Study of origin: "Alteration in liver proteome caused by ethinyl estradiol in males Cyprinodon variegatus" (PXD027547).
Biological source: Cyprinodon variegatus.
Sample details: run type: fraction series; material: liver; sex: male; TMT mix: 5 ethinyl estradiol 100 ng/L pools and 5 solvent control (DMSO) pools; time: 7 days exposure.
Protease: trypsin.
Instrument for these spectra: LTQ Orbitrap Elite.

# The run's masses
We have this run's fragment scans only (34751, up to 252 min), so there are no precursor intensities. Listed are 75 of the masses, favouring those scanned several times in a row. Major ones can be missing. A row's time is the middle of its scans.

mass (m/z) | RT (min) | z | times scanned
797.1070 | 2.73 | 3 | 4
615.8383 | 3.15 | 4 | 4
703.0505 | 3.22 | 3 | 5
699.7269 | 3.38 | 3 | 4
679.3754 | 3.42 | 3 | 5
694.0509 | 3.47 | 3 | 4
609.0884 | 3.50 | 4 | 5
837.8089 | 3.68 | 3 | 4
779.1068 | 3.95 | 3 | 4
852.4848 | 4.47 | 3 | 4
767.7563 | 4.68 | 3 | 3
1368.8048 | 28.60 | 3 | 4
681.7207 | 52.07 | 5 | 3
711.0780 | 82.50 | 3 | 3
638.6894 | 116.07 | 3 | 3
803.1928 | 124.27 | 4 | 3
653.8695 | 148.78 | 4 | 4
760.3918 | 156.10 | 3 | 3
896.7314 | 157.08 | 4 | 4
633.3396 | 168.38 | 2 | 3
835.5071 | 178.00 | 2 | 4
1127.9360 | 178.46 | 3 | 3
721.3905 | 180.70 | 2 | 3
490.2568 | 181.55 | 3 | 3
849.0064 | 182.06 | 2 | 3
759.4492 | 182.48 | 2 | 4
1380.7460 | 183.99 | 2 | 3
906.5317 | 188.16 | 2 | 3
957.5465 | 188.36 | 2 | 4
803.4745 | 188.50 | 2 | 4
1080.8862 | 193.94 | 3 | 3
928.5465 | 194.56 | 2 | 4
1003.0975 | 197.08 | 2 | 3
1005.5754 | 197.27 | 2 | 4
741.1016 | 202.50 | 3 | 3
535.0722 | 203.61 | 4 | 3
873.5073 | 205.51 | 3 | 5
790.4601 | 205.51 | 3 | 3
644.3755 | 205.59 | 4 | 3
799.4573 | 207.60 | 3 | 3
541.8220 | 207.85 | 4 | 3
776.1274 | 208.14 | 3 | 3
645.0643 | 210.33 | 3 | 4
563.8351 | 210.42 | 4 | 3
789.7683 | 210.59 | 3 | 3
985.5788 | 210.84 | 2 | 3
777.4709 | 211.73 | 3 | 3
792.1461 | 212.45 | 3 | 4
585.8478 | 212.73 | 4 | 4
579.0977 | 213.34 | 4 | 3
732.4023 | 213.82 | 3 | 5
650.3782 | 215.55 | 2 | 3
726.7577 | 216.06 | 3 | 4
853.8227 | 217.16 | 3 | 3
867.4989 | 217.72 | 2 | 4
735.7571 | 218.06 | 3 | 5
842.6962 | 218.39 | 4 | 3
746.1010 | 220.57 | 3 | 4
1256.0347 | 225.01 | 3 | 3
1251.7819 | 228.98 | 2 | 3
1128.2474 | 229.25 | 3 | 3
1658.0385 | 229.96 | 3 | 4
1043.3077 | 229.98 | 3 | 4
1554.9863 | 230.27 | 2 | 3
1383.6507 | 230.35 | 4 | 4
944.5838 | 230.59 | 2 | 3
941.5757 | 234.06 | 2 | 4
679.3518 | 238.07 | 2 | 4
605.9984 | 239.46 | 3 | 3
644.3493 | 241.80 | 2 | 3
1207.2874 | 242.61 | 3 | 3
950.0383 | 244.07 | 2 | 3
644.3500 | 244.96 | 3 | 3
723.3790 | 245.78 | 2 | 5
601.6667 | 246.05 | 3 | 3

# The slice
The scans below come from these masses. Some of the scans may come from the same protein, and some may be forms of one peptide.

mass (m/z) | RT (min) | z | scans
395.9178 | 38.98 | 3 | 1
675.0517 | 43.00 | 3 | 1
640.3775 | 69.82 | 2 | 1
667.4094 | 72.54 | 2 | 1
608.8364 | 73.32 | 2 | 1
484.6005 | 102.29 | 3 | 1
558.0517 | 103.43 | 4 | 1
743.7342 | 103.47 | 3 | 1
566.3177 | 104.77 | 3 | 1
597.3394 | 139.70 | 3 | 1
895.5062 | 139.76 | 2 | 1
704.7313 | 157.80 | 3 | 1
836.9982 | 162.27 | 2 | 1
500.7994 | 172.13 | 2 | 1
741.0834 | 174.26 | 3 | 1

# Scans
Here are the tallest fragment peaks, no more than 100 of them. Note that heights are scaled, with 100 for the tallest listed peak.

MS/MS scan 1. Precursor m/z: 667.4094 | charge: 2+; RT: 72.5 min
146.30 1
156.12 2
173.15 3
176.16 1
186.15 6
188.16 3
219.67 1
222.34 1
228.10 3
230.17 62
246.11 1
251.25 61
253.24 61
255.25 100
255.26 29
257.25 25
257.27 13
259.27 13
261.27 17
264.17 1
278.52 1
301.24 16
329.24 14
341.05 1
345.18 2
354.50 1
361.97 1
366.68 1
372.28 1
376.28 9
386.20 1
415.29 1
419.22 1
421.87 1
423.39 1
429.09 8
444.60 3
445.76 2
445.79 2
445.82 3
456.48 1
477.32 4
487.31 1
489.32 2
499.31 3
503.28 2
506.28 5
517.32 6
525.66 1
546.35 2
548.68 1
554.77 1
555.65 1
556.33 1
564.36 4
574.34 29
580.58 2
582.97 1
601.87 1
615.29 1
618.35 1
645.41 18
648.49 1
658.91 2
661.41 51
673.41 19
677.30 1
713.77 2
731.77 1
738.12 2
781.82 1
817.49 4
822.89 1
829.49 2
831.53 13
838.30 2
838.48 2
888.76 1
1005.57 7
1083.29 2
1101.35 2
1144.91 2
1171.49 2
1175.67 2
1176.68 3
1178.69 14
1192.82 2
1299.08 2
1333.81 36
Assignments: internal STG-H2O (228.10), whole tag (230.17), internal STG (246.11), a1 (301.24), b1 (329.24), internal STGV (345.18), y1 (376.28), y2 (477.32), a3 (489.32), b3-H2O (499.31), b3 (517.32), y3-H2O (546.35), b4-H2O (556.33), y3 (564.36), b4 (574.34), a5 (645.41), y4 (661.41), b5 (673.41), y6 (817.49), y8 (1005.57), precursor (1333.81)
Sequences that fit: {"(+229.16)-VSTGVPSTK(+229.16)": "high"}
From: Fibronectin (A0A3Q2DZW3)

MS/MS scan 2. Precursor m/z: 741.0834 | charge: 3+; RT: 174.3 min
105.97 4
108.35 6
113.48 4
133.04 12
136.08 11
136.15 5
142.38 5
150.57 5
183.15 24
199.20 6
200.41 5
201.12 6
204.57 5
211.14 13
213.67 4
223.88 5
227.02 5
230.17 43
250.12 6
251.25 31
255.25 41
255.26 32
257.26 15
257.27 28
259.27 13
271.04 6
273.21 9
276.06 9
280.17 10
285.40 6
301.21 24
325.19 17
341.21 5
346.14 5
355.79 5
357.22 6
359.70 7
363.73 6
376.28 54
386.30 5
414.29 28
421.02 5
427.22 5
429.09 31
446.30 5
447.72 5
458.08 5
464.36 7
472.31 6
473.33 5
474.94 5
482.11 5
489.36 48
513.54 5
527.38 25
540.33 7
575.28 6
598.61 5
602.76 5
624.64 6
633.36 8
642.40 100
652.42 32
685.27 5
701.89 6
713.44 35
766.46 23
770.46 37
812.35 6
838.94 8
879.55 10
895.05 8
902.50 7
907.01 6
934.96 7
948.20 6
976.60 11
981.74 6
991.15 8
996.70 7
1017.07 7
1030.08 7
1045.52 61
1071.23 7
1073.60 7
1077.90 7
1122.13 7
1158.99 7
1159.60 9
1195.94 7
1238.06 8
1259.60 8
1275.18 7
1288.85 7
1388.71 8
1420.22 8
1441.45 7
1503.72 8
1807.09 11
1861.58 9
Assignments: Imm-C(cam) (133.04), Imm-Y (136.08), internal PL-CO (183.15), internal LS (201.12), internal PL (211.14), whole tag (230.17), a1 (273.21), internal C(+57.02)D (276.06), b1 (301.21), internal PLN (325.19), y1 (376.28), a2 (386.30), b2 (414.29), y2 (489.36), b3 (527.38), b4 (642.40), y3 (652.42), b5 (713.44), y4 (766.46), b6 (770.46), y5 (879.55), y6 (976.60), b8 (1045.52)
Sequences that fit: {"(+229.16)-ALLDAGC(+57.02)DLSPLNYIK(+229.16)": "high"}
From: Sec1 family domain containing 1 (A0A3Q2DUM2)

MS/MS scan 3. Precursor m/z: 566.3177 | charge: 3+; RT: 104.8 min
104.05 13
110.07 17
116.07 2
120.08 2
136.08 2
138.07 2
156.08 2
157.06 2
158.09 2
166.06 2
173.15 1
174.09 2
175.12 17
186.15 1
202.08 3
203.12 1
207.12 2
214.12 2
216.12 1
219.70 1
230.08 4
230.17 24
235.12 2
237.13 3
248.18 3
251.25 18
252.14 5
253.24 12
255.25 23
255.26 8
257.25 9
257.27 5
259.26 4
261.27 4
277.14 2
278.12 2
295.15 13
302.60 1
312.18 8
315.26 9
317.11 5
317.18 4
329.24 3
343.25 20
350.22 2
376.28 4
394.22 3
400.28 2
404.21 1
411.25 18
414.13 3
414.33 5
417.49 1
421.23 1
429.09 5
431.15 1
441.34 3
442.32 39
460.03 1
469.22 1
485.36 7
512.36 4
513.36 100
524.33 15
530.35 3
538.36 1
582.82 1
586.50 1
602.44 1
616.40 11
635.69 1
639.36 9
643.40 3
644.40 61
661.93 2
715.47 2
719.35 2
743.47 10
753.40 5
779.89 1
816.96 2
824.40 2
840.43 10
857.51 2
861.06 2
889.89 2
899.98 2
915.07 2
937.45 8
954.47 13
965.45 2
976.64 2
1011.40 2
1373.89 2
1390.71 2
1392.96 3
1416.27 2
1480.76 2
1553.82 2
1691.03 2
Assignments: Imm-M (104.05), Imm-H (110.07), y1-NH3 (158.09), internal NS-CO (174.09), y1 (175.12), internal NS (202.08), internal VN (214.12), internal ND (230.08), whole tag (230.17), internal VH (237.13), y2-NH3 (295.15), y2 (312.18), a1 (315.26), internal SND (317.11), b1 (343.25), internal IVH (350.22), y3-NH3 (394.22), y3 (411.25), a2 (414.33), internal NSND (431.15), b2 (442.32), a3 (485.36), b3 (513.36), y4 (524.33), a4 (616.40), y5 (639.36), b4 (644.40), a5 (715.47), b5 (743.47), y6 (753.40), y7 (840.43), b6 (857.51), y8-NH3 (937.45), y8 (954.47)
Sequences that fit: {"(+229.16)-LVAMVNSNDIVHR": "high"}
From: Threonine synthase-like 2 (A0A3Q2DXQ9)

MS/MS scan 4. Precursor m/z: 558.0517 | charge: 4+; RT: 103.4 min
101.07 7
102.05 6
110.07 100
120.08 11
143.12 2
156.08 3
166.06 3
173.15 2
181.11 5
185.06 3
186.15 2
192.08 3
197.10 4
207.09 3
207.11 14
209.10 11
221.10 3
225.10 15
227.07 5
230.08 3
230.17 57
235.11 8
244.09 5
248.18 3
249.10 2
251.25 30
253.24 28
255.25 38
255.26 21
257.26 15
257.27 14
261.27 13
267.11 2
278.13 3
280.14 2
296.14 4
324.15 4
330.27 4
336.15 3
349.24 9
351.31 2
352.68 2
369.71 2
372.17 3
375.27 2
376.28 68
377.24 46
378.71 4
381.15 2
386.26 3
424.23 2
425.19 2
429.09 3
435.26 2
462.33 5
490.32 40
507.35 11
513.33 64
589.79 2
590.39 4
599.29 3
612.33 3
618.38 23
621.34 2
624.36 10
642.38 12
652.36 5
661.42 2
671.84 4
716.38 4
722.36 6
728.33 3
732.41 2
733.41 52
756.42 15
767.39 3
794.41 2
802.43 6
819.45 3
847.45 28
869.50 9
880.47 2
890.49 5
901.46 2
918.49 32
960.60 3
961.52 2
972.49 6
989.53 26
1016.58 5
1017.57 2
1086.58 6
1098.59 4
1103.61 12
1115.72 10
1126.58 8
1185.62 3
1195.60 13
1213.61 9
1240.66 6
Assignments: Imm-Q (101.07), Imm-E (102.05), Imm-H (110.07), Imm-F (120.08), internal AH-CO (181.11), internal HS-CO (197.10), internal HS-H2O (207.09), internal SF-CO (207.11), internal AH (209.10), internal HS (225.10), internal DN (230.08), whole tag (230.17), internal SF (235.11), internal QD (244.09), internal EH-H2O (249.10), internal EH (267.11), internal AHS-H2O (278.13), internal AAH (280.14), internal AHS (296.14), a1 (349.24), y4-H2O^2 (369.71), internal HSF (372.17), y1 (376.28), b1 (377.24), y4^2 (378.71), internal NEH (381.15), y5^2 (435.26), a2 (462.33), b2 (490.32), y2 (513.33), a3 (590.39), y8-NH3^2 (612.33), b3 (618.38), y3-H2O (624.36), y3 (642.38), b10-H2O^2 (671.84), b4-NH3 (716.38), b4 (733.41), y4 (756.42), b12^2 (794.41), a5 (819.45), b5 (847.45), y5 (869.50), a6 (890.49), b6-NH3 (901.46), b6 (918.49), a7 (961.52), b7-NH3 (972.49), b7 (989.53), y6 (1016.58), y7-NH3 (1086.58), a8 (1098.59), y7 (1103.61), b8 (1126.58), a9 (1185.62), b9-H2O (1195.60), b9 (1213.61), y8 (1240.66)
Sequences that fit: {"(+229.16)-FLQDNAAHSFLNEHK(+229.16)": "high"}
From: peptidylprolyl isomerase (A0A3Q2E8D5)

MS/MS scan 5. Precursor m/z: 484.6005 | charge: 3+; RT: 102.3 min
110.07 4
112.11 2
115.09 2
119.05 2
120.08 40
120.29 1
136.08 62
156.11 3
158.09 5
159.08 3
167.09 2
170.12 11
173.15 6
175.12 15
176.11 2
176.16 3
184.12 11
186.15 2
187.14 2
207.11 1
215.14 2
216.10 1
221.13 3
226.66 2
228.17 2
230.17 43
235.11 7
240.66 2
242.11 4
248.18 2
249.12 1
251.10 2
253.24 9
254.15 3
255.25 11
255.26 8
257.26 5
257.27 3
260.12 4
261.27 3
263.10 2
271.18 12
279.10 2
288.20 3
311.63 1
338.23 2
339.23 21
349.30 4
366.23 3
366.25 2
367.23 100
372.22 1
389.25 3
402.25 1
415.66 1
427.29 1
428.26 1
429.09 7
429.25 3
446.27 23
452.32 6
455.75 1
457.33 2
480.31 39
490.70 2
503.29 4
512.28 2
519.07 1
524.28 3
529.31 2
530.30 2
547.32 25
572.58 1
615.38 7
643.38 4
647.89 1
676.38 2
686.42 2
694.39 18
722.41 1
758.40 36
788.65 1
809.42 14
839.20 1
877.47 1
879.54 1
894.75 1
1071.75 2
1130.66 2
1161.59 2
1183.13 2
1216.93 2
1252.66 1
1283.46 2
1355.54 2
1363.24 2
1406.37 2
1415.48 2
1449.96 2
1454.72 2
Assignments: Imm-H (110.07), Imm-F (120.08), Imm-Y (136.08), y1-NH3 (158.09), internal TG (159.08), y1 (175.12), b1^2 (184.12), internal TL-CO (187.14), internal TL (215.14), internal FT-CO (221.13), whole tag (230.17), internal DF-CO (235.11), b2^2 (240.66), internal TGT-H2O (242.11), internal FT (249.12), internal YD-CO (251.10), internal TGT (260.12), internal DF (263.10), y2-NH3 (271.18), internal YD (279.10), y2 (288.20), a1 (339.23), b1 (367.23), y3-NH3 (372.22), y3 (389.25), y4-H2O (428.26), y4-NH3 (429.25), y4 (446.27), a2 (452.32), b2 (480.31), y5-H2O (529.31), y5-NH3 (530.30), y5 (547.32), a3 (615.38), b3 (643.38), y6-H2O (676.38), y6 (694.39), b4 (758.40), y7 (809.42)
Sequences that fit: {"(+229.16)-HLYDFTGTLR": "high"}
From: Phospholipid-transporting ATPase (A0A3Q2GEP9)

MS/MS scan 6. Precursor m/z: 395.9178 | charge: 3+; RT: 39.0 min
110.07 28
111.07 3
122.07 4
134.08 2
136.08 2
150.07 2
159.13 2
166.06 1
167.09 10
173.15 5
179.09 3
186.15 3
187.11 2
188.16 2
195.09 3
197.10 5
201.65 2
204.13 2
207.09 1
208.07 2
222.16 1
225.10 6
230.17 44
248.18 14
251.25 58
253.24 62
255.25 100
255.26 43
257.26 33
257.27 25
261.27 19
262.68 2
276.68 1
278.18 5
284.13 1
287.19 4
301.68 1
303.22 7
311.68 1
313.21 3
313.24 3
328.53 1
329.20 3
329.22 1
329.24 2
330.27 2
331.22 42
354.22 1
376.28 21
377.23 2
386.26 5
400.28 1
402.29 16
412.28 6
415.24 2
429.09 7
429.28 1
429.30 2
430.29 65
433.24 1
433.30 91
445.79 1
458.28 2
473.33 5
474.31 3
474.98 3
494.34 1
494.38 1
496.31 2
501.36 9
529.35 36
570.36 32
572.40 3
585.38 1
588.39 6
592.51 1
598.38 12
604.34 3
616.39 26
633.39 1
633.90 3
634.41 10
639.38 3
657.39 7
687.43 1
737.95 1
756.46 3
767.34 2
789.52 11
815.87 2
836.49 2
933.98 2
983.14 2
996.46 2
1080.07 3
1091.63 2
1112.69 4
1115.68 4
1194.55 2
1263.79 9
Assignments: internal HG-CO (167.09), internal VS (187.11), internal HG (195.09), internal SH-CO (197.10), internal SH-H2O (207.09), internal SH (225.10), whole tag (230.17), a1 (303.22), y4^2 (329.20), b1 (331.22), y1 (376.28), b5^2 (377.23), a2 (402.29), b2-H2O (412.28), b2 (430.29), y2 (433.30), a3 (501.36), b3 (529.35), y3 (570.36), a4 (588.39), b4-H2O (598.38), b4 (616.39), y4-H2O (639.38), y4 (657.39), y5 (756.46)
Sequences that fit: {"(+229.16)-TVVSHGK(+229.16)": "high"}
From: Clustered mitochondria protein homolog (A0A3Q2E707)

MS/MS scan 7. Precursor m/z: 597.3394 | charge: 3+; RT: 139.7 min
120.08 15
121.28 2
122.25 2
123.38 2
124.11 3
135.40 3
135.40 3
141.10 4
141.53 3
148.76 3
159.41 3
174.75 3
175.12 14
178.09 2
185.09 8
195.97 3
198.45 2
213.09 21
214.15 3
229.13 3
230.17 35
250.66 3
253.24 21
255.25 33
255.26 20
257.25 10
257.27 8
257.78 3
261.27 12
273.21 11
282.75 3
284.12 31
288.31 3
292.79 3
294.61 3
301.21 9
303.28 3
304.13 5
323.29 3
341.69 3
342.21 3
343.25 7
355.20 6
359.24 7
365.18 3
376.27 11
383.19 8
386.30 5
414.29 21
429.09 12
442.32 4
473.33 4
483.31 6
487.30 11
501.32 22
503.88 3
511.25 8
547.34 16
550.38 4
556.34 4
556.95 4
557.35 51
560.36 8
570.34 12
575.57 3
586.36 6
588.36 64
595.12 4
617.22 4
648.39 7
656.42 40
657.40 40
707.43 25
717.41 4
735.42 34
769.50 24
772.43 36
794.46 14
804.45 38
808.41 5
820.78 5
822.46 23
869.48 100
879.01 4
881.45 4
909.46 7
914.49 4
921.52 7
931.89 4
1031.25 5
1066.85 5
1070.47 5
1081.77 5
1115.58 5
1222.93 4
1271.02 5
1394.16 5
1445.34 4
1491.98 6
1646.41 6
Assignments: Imm-F (120.08), y1 (175.12), internal PD-CO (185.09), internal PD (213.09), y2-NH3 (229.13), whole tag (230.17), a1 (273.21), internal PDA (284.12), b1 (301.21), y3-NH3 (342.21), y3 (359.24), internal VPDA (383.19), a2 (386.30), b2 (414.29), a3 (473.33), b3-H2O (483.31), y4 (487.30), b3 (501.32), internal PDAVQ (511.25), a4 (560.36), b4-H2O (570.34), y5 (586.36), b4 (588.36), y6 (657.40), a5 (707.43), b5-H2O (717.41), b5 (735.42), y7 (772.43), a6 (794.46), b6-H2O (804.45), b6 (822.46), y8 (869.48), b7 (921.52)
Sequences that fit: {"(+229.16)-ALSSFSVPDAVQIAR": "high"}
From: Threonine synthase-like 2 (A0A3Q2DXQ9)

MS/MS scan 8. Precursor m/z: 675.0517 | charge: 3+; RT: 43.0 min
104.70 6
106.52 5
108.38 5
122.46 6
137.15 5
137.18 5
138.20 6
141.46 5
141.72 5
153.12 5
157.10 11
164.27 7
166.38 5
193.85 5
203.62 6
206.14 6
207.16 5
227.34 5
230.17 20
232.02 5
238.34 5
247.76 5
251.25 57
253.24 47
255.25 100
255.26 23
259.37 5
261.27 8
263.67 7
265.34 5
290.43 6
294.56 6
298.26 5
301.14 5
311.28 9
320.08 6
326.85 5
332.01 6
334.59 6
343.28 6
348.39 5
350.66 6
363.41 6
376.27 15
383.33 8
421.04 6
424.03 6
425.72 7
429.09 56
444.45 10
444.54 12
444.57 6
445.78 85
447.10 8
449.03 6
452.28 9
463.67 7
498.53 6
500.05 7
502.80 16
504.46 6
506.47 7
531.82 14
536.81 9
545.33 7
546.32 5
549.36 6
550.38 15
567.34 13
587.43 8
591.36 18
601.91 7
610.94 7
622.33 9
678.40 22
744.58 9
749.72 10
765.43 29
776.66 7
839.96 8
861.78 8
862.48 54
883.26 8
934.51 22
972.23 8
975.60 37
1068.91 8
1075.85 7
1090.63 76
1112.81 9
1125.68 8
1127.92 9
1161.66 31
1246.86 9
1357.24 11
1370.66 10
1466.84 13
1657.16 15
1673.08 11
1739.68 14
Assignments: whole tag (230.17), y1 (376.27), b7-H2O^2 (536.81), b1 (587.43), y4 (591.36), y5 (678.40), y6 (765.43), y7 (862.48), b7 (1090.63), b8 (1161.66)
Sequences that fit: {"(+229.16)-K(+229.16)GNSGTSAPSSGASK(+229.16)": "fairly high"}
From: Chromobox homolog 5 (HP1 alpha homolog, Drosophila) (A0A3Q2CXC6)

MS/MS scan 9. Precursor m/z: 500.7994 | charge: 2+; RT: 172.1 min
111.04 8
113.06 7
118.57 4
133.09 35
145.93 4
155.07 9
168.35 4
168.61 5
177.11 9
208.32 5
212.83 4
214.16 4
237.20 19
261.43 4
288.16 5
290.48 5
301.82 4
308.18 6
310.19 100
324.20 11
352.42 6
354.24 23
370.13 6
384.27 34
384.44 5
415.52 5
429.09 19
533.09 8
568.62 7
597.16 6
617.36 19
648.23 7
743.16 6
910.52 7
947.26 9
Assignments: nothing assigned
Sequences that fit: not identified

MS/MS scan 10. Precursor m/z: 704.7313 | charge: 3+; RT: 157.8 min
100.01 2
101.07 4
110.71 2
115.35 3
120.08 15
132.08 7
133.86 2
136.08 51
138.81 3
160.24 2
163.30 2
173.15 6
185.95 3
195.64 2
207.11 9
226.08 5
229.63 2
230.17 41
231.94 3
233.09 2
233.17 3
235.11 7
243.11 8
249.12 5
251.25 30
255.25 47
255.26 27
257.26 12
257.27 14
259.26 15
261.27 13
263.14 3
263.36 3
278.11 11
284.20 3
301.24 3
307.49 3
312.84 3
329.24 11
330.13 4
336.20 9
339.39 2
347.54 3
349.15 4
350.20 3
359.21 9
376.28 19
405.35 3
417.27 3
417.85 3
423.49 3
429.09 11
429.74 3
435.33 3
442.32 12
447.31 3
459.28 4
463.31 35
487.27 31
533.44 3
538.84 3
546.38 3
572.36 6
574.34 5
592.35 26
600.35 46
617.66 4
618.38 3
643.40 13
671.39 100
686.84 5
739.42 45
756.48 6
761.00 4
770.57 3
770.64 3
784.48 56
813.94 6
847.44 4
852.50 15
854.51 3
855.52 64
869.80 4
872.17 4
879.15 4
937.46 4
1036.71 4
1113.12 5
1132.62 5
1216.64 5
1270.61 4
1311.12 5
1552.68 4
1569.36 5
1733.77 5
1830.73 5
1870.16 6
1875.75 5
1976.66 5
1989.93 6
Assignments: Imm-Q (101.07), Imm-F (120.08), Imm-Y (136.08), internal AY-CO (207.11), whole tag (230.17), internal AY (235.11), internal NQ (243.11), internal YN (278.11), internal AYN (349.15), b1 (359.21), y1 (376.28), a2 (459.28), y2 (463.31), b2 (487.27), a3 (572.36), y3-H2O (574.34), y3 (592.35), b3 (600.35), a4 (643.40), b4 (671.39), y4 (739.42), a5 (756.48), b5 (784.48), y5 (852.50), b6 (855.52), b8 (1132.62)
Sequences that fit: {"(+229.16)-EQLAIAYNQLFESK(+229.16)": "high"}
From: peptidylprolyl isomerase (A0A3Q2E8D5)

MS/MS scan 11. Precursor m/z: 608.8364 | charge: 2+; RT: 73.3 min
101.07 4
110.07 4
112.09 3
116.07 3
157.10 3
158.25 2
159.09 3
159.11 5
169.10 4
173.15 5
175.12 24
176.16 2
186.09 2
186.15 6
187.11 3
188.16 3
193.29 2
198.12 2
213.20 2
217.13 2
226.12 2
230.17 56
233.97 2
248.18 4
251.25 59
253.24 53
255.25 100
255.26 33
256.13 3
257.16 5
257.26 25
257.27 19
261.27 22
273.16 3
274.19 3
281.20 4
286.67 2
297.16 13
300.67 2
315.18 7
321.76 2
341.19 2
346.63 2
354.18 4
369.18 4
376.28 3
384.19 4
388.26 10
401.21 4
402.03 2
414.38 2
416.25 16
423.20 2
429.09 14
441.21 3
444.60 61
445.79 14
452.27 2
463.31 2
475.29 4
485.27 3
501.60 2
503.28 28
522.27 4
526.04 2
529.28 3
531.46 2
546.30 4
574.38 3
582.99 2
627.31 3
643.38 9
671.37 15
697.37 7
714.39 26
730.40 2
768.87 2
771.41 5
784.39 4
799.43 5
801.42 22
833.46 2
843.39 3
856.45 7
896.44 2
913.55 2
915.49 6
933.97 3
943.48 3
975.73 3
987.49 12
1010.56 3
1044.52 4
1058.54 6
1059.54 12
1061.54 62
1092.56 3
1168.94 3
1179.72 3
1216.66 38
Assignments: Imm-Q (101.07), Imm-R-NH3 (112.09), Imm-W (159.09), y1 (175.12), whole tag (230.17), y2-NH3 (257.16), y2 (274.19), a1 (388.26), y8^2 (401.21), b1 (416.25), a2 (475.29), b2-H2O (485.27), b2 (503.28), y5-NH3 (529.28), y5 (546.30), a4 (643.38), b4 (671.37), y7-NH3 (697.37), y7 (714.39), y8-NH3 (784.39), b5 (799.43), y8 (801.42), b6 (856.45), a7 (915.49), b7 (943.48), precursor (1216.66)
Sequences that fit: {"(+229.16)-WSPAQGSVR": "high"}
From: Fibronectin (A0A3Q2DZW3)

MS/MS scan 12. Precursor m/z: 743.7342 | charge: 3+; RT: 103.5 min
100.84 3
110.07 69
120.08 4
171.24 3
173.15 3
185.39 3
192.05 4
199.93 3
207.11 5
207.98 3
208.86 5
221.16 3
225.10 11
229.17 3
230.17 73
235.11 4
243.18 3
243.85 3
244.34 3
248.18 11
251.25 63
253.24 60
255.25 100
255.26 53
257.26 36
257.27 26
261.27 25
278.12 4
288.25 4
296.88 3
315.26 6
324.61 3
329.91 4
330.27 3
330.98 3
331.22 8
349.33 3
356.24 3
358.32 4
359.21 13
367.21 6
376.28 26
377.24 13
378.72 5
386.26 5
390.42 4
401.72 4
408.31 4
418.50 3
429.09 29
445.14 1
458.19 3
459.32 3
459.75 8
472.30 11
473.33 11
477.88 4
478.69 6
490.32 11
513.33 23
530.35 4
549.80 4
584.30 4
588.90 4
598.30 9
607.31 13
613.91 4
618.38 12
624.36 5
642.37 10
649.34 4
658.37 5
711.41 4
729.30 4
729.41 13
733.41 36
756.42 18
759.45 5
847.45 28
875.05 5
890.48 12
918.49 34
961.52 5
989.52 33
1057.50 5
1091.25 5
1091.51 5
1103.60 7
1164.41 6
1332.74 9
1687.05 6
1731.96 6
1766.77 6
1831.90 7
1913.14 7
Same neutral mass as scan 4, at another charge and at about the same time. The peaks in common include that scan's b5, b6, b7, y1, y2, y3, y4 and y7.
Assignments: Imm-H (110.07), Imm-F (120.08), whole tag (230.17), y1 (376.28), b1 (377.24), b2 (490.32), y2 (513.33), b9-H2O^2 (598.30), b9^2 (607.31), b3 (618.38), y3-H2O (624.36), y3 (642.37), b4 (733.41), y4 (756.42), b5 (847.45), b6 (918.49), b7 (989.52), y7 (1103.60)
Sequences that fit: {"(+229.16)-FLQDNAAHSFLNEHK(+229.16)": "high"}
From: peptidylprolyl isomerase (A0A3Q2E8D5)

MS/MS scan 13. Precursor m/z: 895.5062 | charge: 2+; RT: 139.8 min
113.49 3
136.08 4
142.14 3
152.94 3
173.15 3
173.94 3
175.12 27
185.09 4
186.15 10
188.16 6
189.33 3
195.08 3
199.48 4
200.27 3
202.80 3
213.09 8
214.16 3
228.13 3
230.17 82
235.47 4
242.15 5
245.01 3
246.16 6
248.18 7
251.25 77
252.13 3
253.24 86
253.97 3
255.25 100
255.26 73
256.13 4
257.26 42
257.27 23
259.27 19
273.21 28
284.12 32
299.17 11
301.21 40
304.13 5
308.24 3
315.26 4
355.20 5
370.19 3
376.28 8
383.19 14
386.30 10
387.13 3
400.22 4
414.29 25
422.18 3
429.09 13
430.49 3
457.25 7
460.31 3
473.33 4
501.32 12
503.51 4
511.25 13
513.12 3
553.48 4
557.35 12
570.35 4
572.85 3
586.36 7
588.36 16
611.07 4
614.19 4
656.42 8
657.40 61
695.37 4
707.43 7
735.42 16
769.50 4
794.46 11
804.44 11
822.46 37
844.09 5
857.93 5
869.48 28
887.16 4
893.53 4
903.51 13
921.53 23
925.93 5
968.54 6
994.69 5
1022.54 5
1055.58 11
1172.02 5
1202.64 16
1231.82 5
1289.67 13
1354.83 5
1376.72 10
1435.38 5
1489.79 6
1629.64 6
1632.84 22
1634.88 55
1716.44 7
Same neutral mass as scan 7, at another charge and at about the same time. Recurring here: that scan's b4, b5, b6, b7, y1, y5, y6 and y8.
Assignments: y1 (175.12), whole tag (230.17), y2 (246.16), a1 (273.21), internal PDA (284.12), internal AVQ (299.17), b1 (301.21), internal VPDA (383.19), a2 (386.30), b2 (414.29), a3 (473.33), b3 (501.32), internal PDAVQ (511.25), b4-H2O (570.35), y5 (586.36), b4 (588.36), y6 (657.40), a5 (707.43), b5 (735.42), a6 (794.46), b6-H2O (804.44), b6 (822.46), y8 (869.48), a7 (893.53), b7-H2O (903.51), b7 (921.53), y9 (968.54), y10 (1055.58), y11 (1202.64), y13 (1376.72), y14 (1489.79)
Sequences that fit: {"(+229.16)-ALSSFSVPDAVQIAR": "high"}
From: Threonine synthase-like 2 (A0A3Q2DXQ9)

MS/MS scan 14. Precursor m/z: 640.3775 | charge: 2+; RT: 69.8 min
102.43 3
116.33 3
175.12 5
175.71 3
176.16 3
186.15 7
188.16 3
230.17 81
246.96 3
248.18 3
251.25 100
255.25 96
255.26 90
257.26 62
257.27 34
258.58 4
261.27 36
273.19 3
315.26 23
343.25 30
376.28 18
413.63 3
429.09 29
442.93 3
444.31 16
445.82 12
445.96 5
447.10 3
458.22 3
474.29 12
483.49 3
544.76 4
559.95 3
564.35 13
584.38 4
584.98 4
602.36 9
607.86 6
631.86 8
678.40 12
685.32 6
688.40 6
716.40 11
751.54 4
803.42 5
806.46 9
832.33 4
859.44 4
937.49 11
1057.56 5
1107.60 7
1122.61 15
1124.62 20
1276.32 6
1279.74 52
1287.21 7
Assignments: whole tag (230.17), a1 (315.26), b1 (343.25), y1 (376.28), b2 (474.29), y3 (564.35), b3 (602.36), precursor-NH3^2 (631.86), y4 (678.40), a4 (688.40), b4 (716.40), b5 (803.42), y5 (806.46), y6 (937.49), precursor (1279.74)
Sequences that fit: {"(+229.16)-LMQNSTK(+229.16)": "high"}
From: Phospholipid-transporting ATPase (A0A3Q2GEP9)

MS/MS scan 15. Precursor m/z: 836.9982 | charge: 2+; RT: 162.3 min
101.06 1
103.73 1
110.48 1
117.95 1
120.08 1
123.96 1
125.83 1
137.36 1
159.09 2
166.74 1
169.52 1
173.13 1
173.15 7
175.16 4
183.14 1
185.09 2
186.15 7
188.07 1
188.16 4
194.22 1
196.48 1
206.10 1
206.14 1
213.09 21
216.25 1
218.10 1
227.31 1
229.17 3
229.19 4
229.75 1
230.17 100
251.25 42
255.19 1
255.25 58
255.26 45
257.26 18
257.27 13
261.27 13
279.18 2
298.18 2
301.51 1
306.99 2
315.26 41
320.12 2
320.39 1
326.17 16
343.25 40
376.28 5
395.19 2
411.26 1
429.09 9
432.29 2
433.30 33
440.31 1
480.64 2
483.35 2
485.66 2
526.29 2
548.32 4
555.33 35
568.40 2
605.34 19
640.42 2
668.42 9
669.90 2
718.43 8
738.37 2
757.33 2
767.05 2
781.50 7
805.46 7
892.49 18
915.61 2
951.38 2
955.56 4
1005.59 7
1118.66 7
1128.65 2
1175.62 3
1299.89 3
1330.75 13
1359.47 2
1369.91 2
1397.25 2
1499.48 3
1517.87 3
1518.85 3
Assignments: whole tag (230.17), a1 (315.26), internal PDI (326.17), b1 (343.25), y1 (376.28), y2 (433.30), b2 (440.31), internal PDILS (526.29), y3 (548.32), b3 (555.33), y4 (605.34), b4 (668.42), y5 (718.43), b5 (781.50), y6 (805.46), y7 (892.49), b7 (955.56), y9 (1118.66), y11 (1330.75)
Sequences that fit: {"(+229.16)-LPDILSSIGDGK(+229.16)": "high"}
From: Histamine N-methyltransferase (A0A3Q2DD94)

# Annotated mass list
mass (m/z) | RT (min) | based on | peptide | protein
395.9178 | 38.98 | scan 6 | (+229.16)-TVVSHGK(+229.16) | Clustered mitochondria protein homolog (A0A3Q2E707)
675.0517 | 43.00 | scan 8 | (+229.16)-K(+229.16)GNSGTSAPSSGASK(+229.16) | Chromobox homolog 5 (HP1 alpha homolog, Drosophila) (A0A3Q2CXC6)
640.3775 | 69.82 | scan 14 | (+229.16)-LMQNSTK(+229.16) | Phospholipid-transporting ATPase (A0A3Q2GEP9)
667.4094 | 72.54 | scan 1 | (+229.16)-VSTGVPSTK(+229.16) | Fibronectin (A0A3Q2DZW3)
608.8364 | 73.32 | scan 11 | (+229.16)-WSPAQGSVR | Fibronectin (A0A3Q2DZW3)
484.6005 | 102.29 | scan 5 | (+229.16)-HLYDFTGTLR | Phospholipid-transporting ATPase (A0A3Q2GEP9)
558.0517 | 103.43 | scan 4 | (+229.16)-FLQDNAAHSFLNEHK(+229.16) | peptidylprolyl isomerase (A0A3Q2E8D5)
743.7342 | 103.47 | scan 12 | (+229.16)-FLQDNAAHSFLNEHK(+229.16) | peptidylprolyl isomerase (A0A3Q2E8D5)
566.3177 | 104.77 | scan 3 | (+229.16)-LVAMVNSNDIVHR | Threonine synthase-like 2 (A0A3Q2DXQ9)
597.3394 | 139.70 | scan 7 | (+229.16)-ALSSFSVPDAVQIAR | Threonine synthase-like 2 (A0A3Q2DXQ9)
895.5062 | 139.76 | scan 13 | (+229.16)-ALSSFSVPDAVQIAR | Threonine synthase-like 2 (A0A3Q2DXQ9)
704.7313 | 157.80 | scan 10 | (+229.16)-EQLAIAYNQLFESK(+229.16) | peptidylprolyl isomerase (A0A3Q2E8D5)
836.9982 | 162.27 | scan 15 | (+229.16)-LPDILSSIGDGK(+229.16) | Histamine N-methyltransferase (A0A3Q2DD94)
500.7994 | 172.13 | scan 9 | unknown | -
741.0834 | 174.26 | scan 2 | (+229.16)-ALLDAGC(+57.02)DLSPLNYIK(+229.16) | Sec1 family domain containing 1 (A0A3Q2DUM2)

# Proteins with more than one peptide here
- Scans 1 and 11: 2 peptides of Fibronectin (A0A3Q2DZW3). These scans cover residues 1588-1596 and 2208-2216 of its 2394 residues.
- Scans 3, 7 and 13: 2 peptides of Threonine synthase-like 2 (A0A3Q2DXQ9). These scans cover residues 80-94 and 282-294 of its 486 residues.
- Scans 4, 10 and 12: 2 peptides of peptidylprolyl isomerase (A0A3Q2E8D5). These scans cover residues 27-41 and 56-69 of its 221 residues.
- Scans 5 and 14: 2 peptides of Phospholipid-transporting ATPase (A0A3Q2GEP9). These scans cover residues 86-95 and 135-141 of its 615 residues.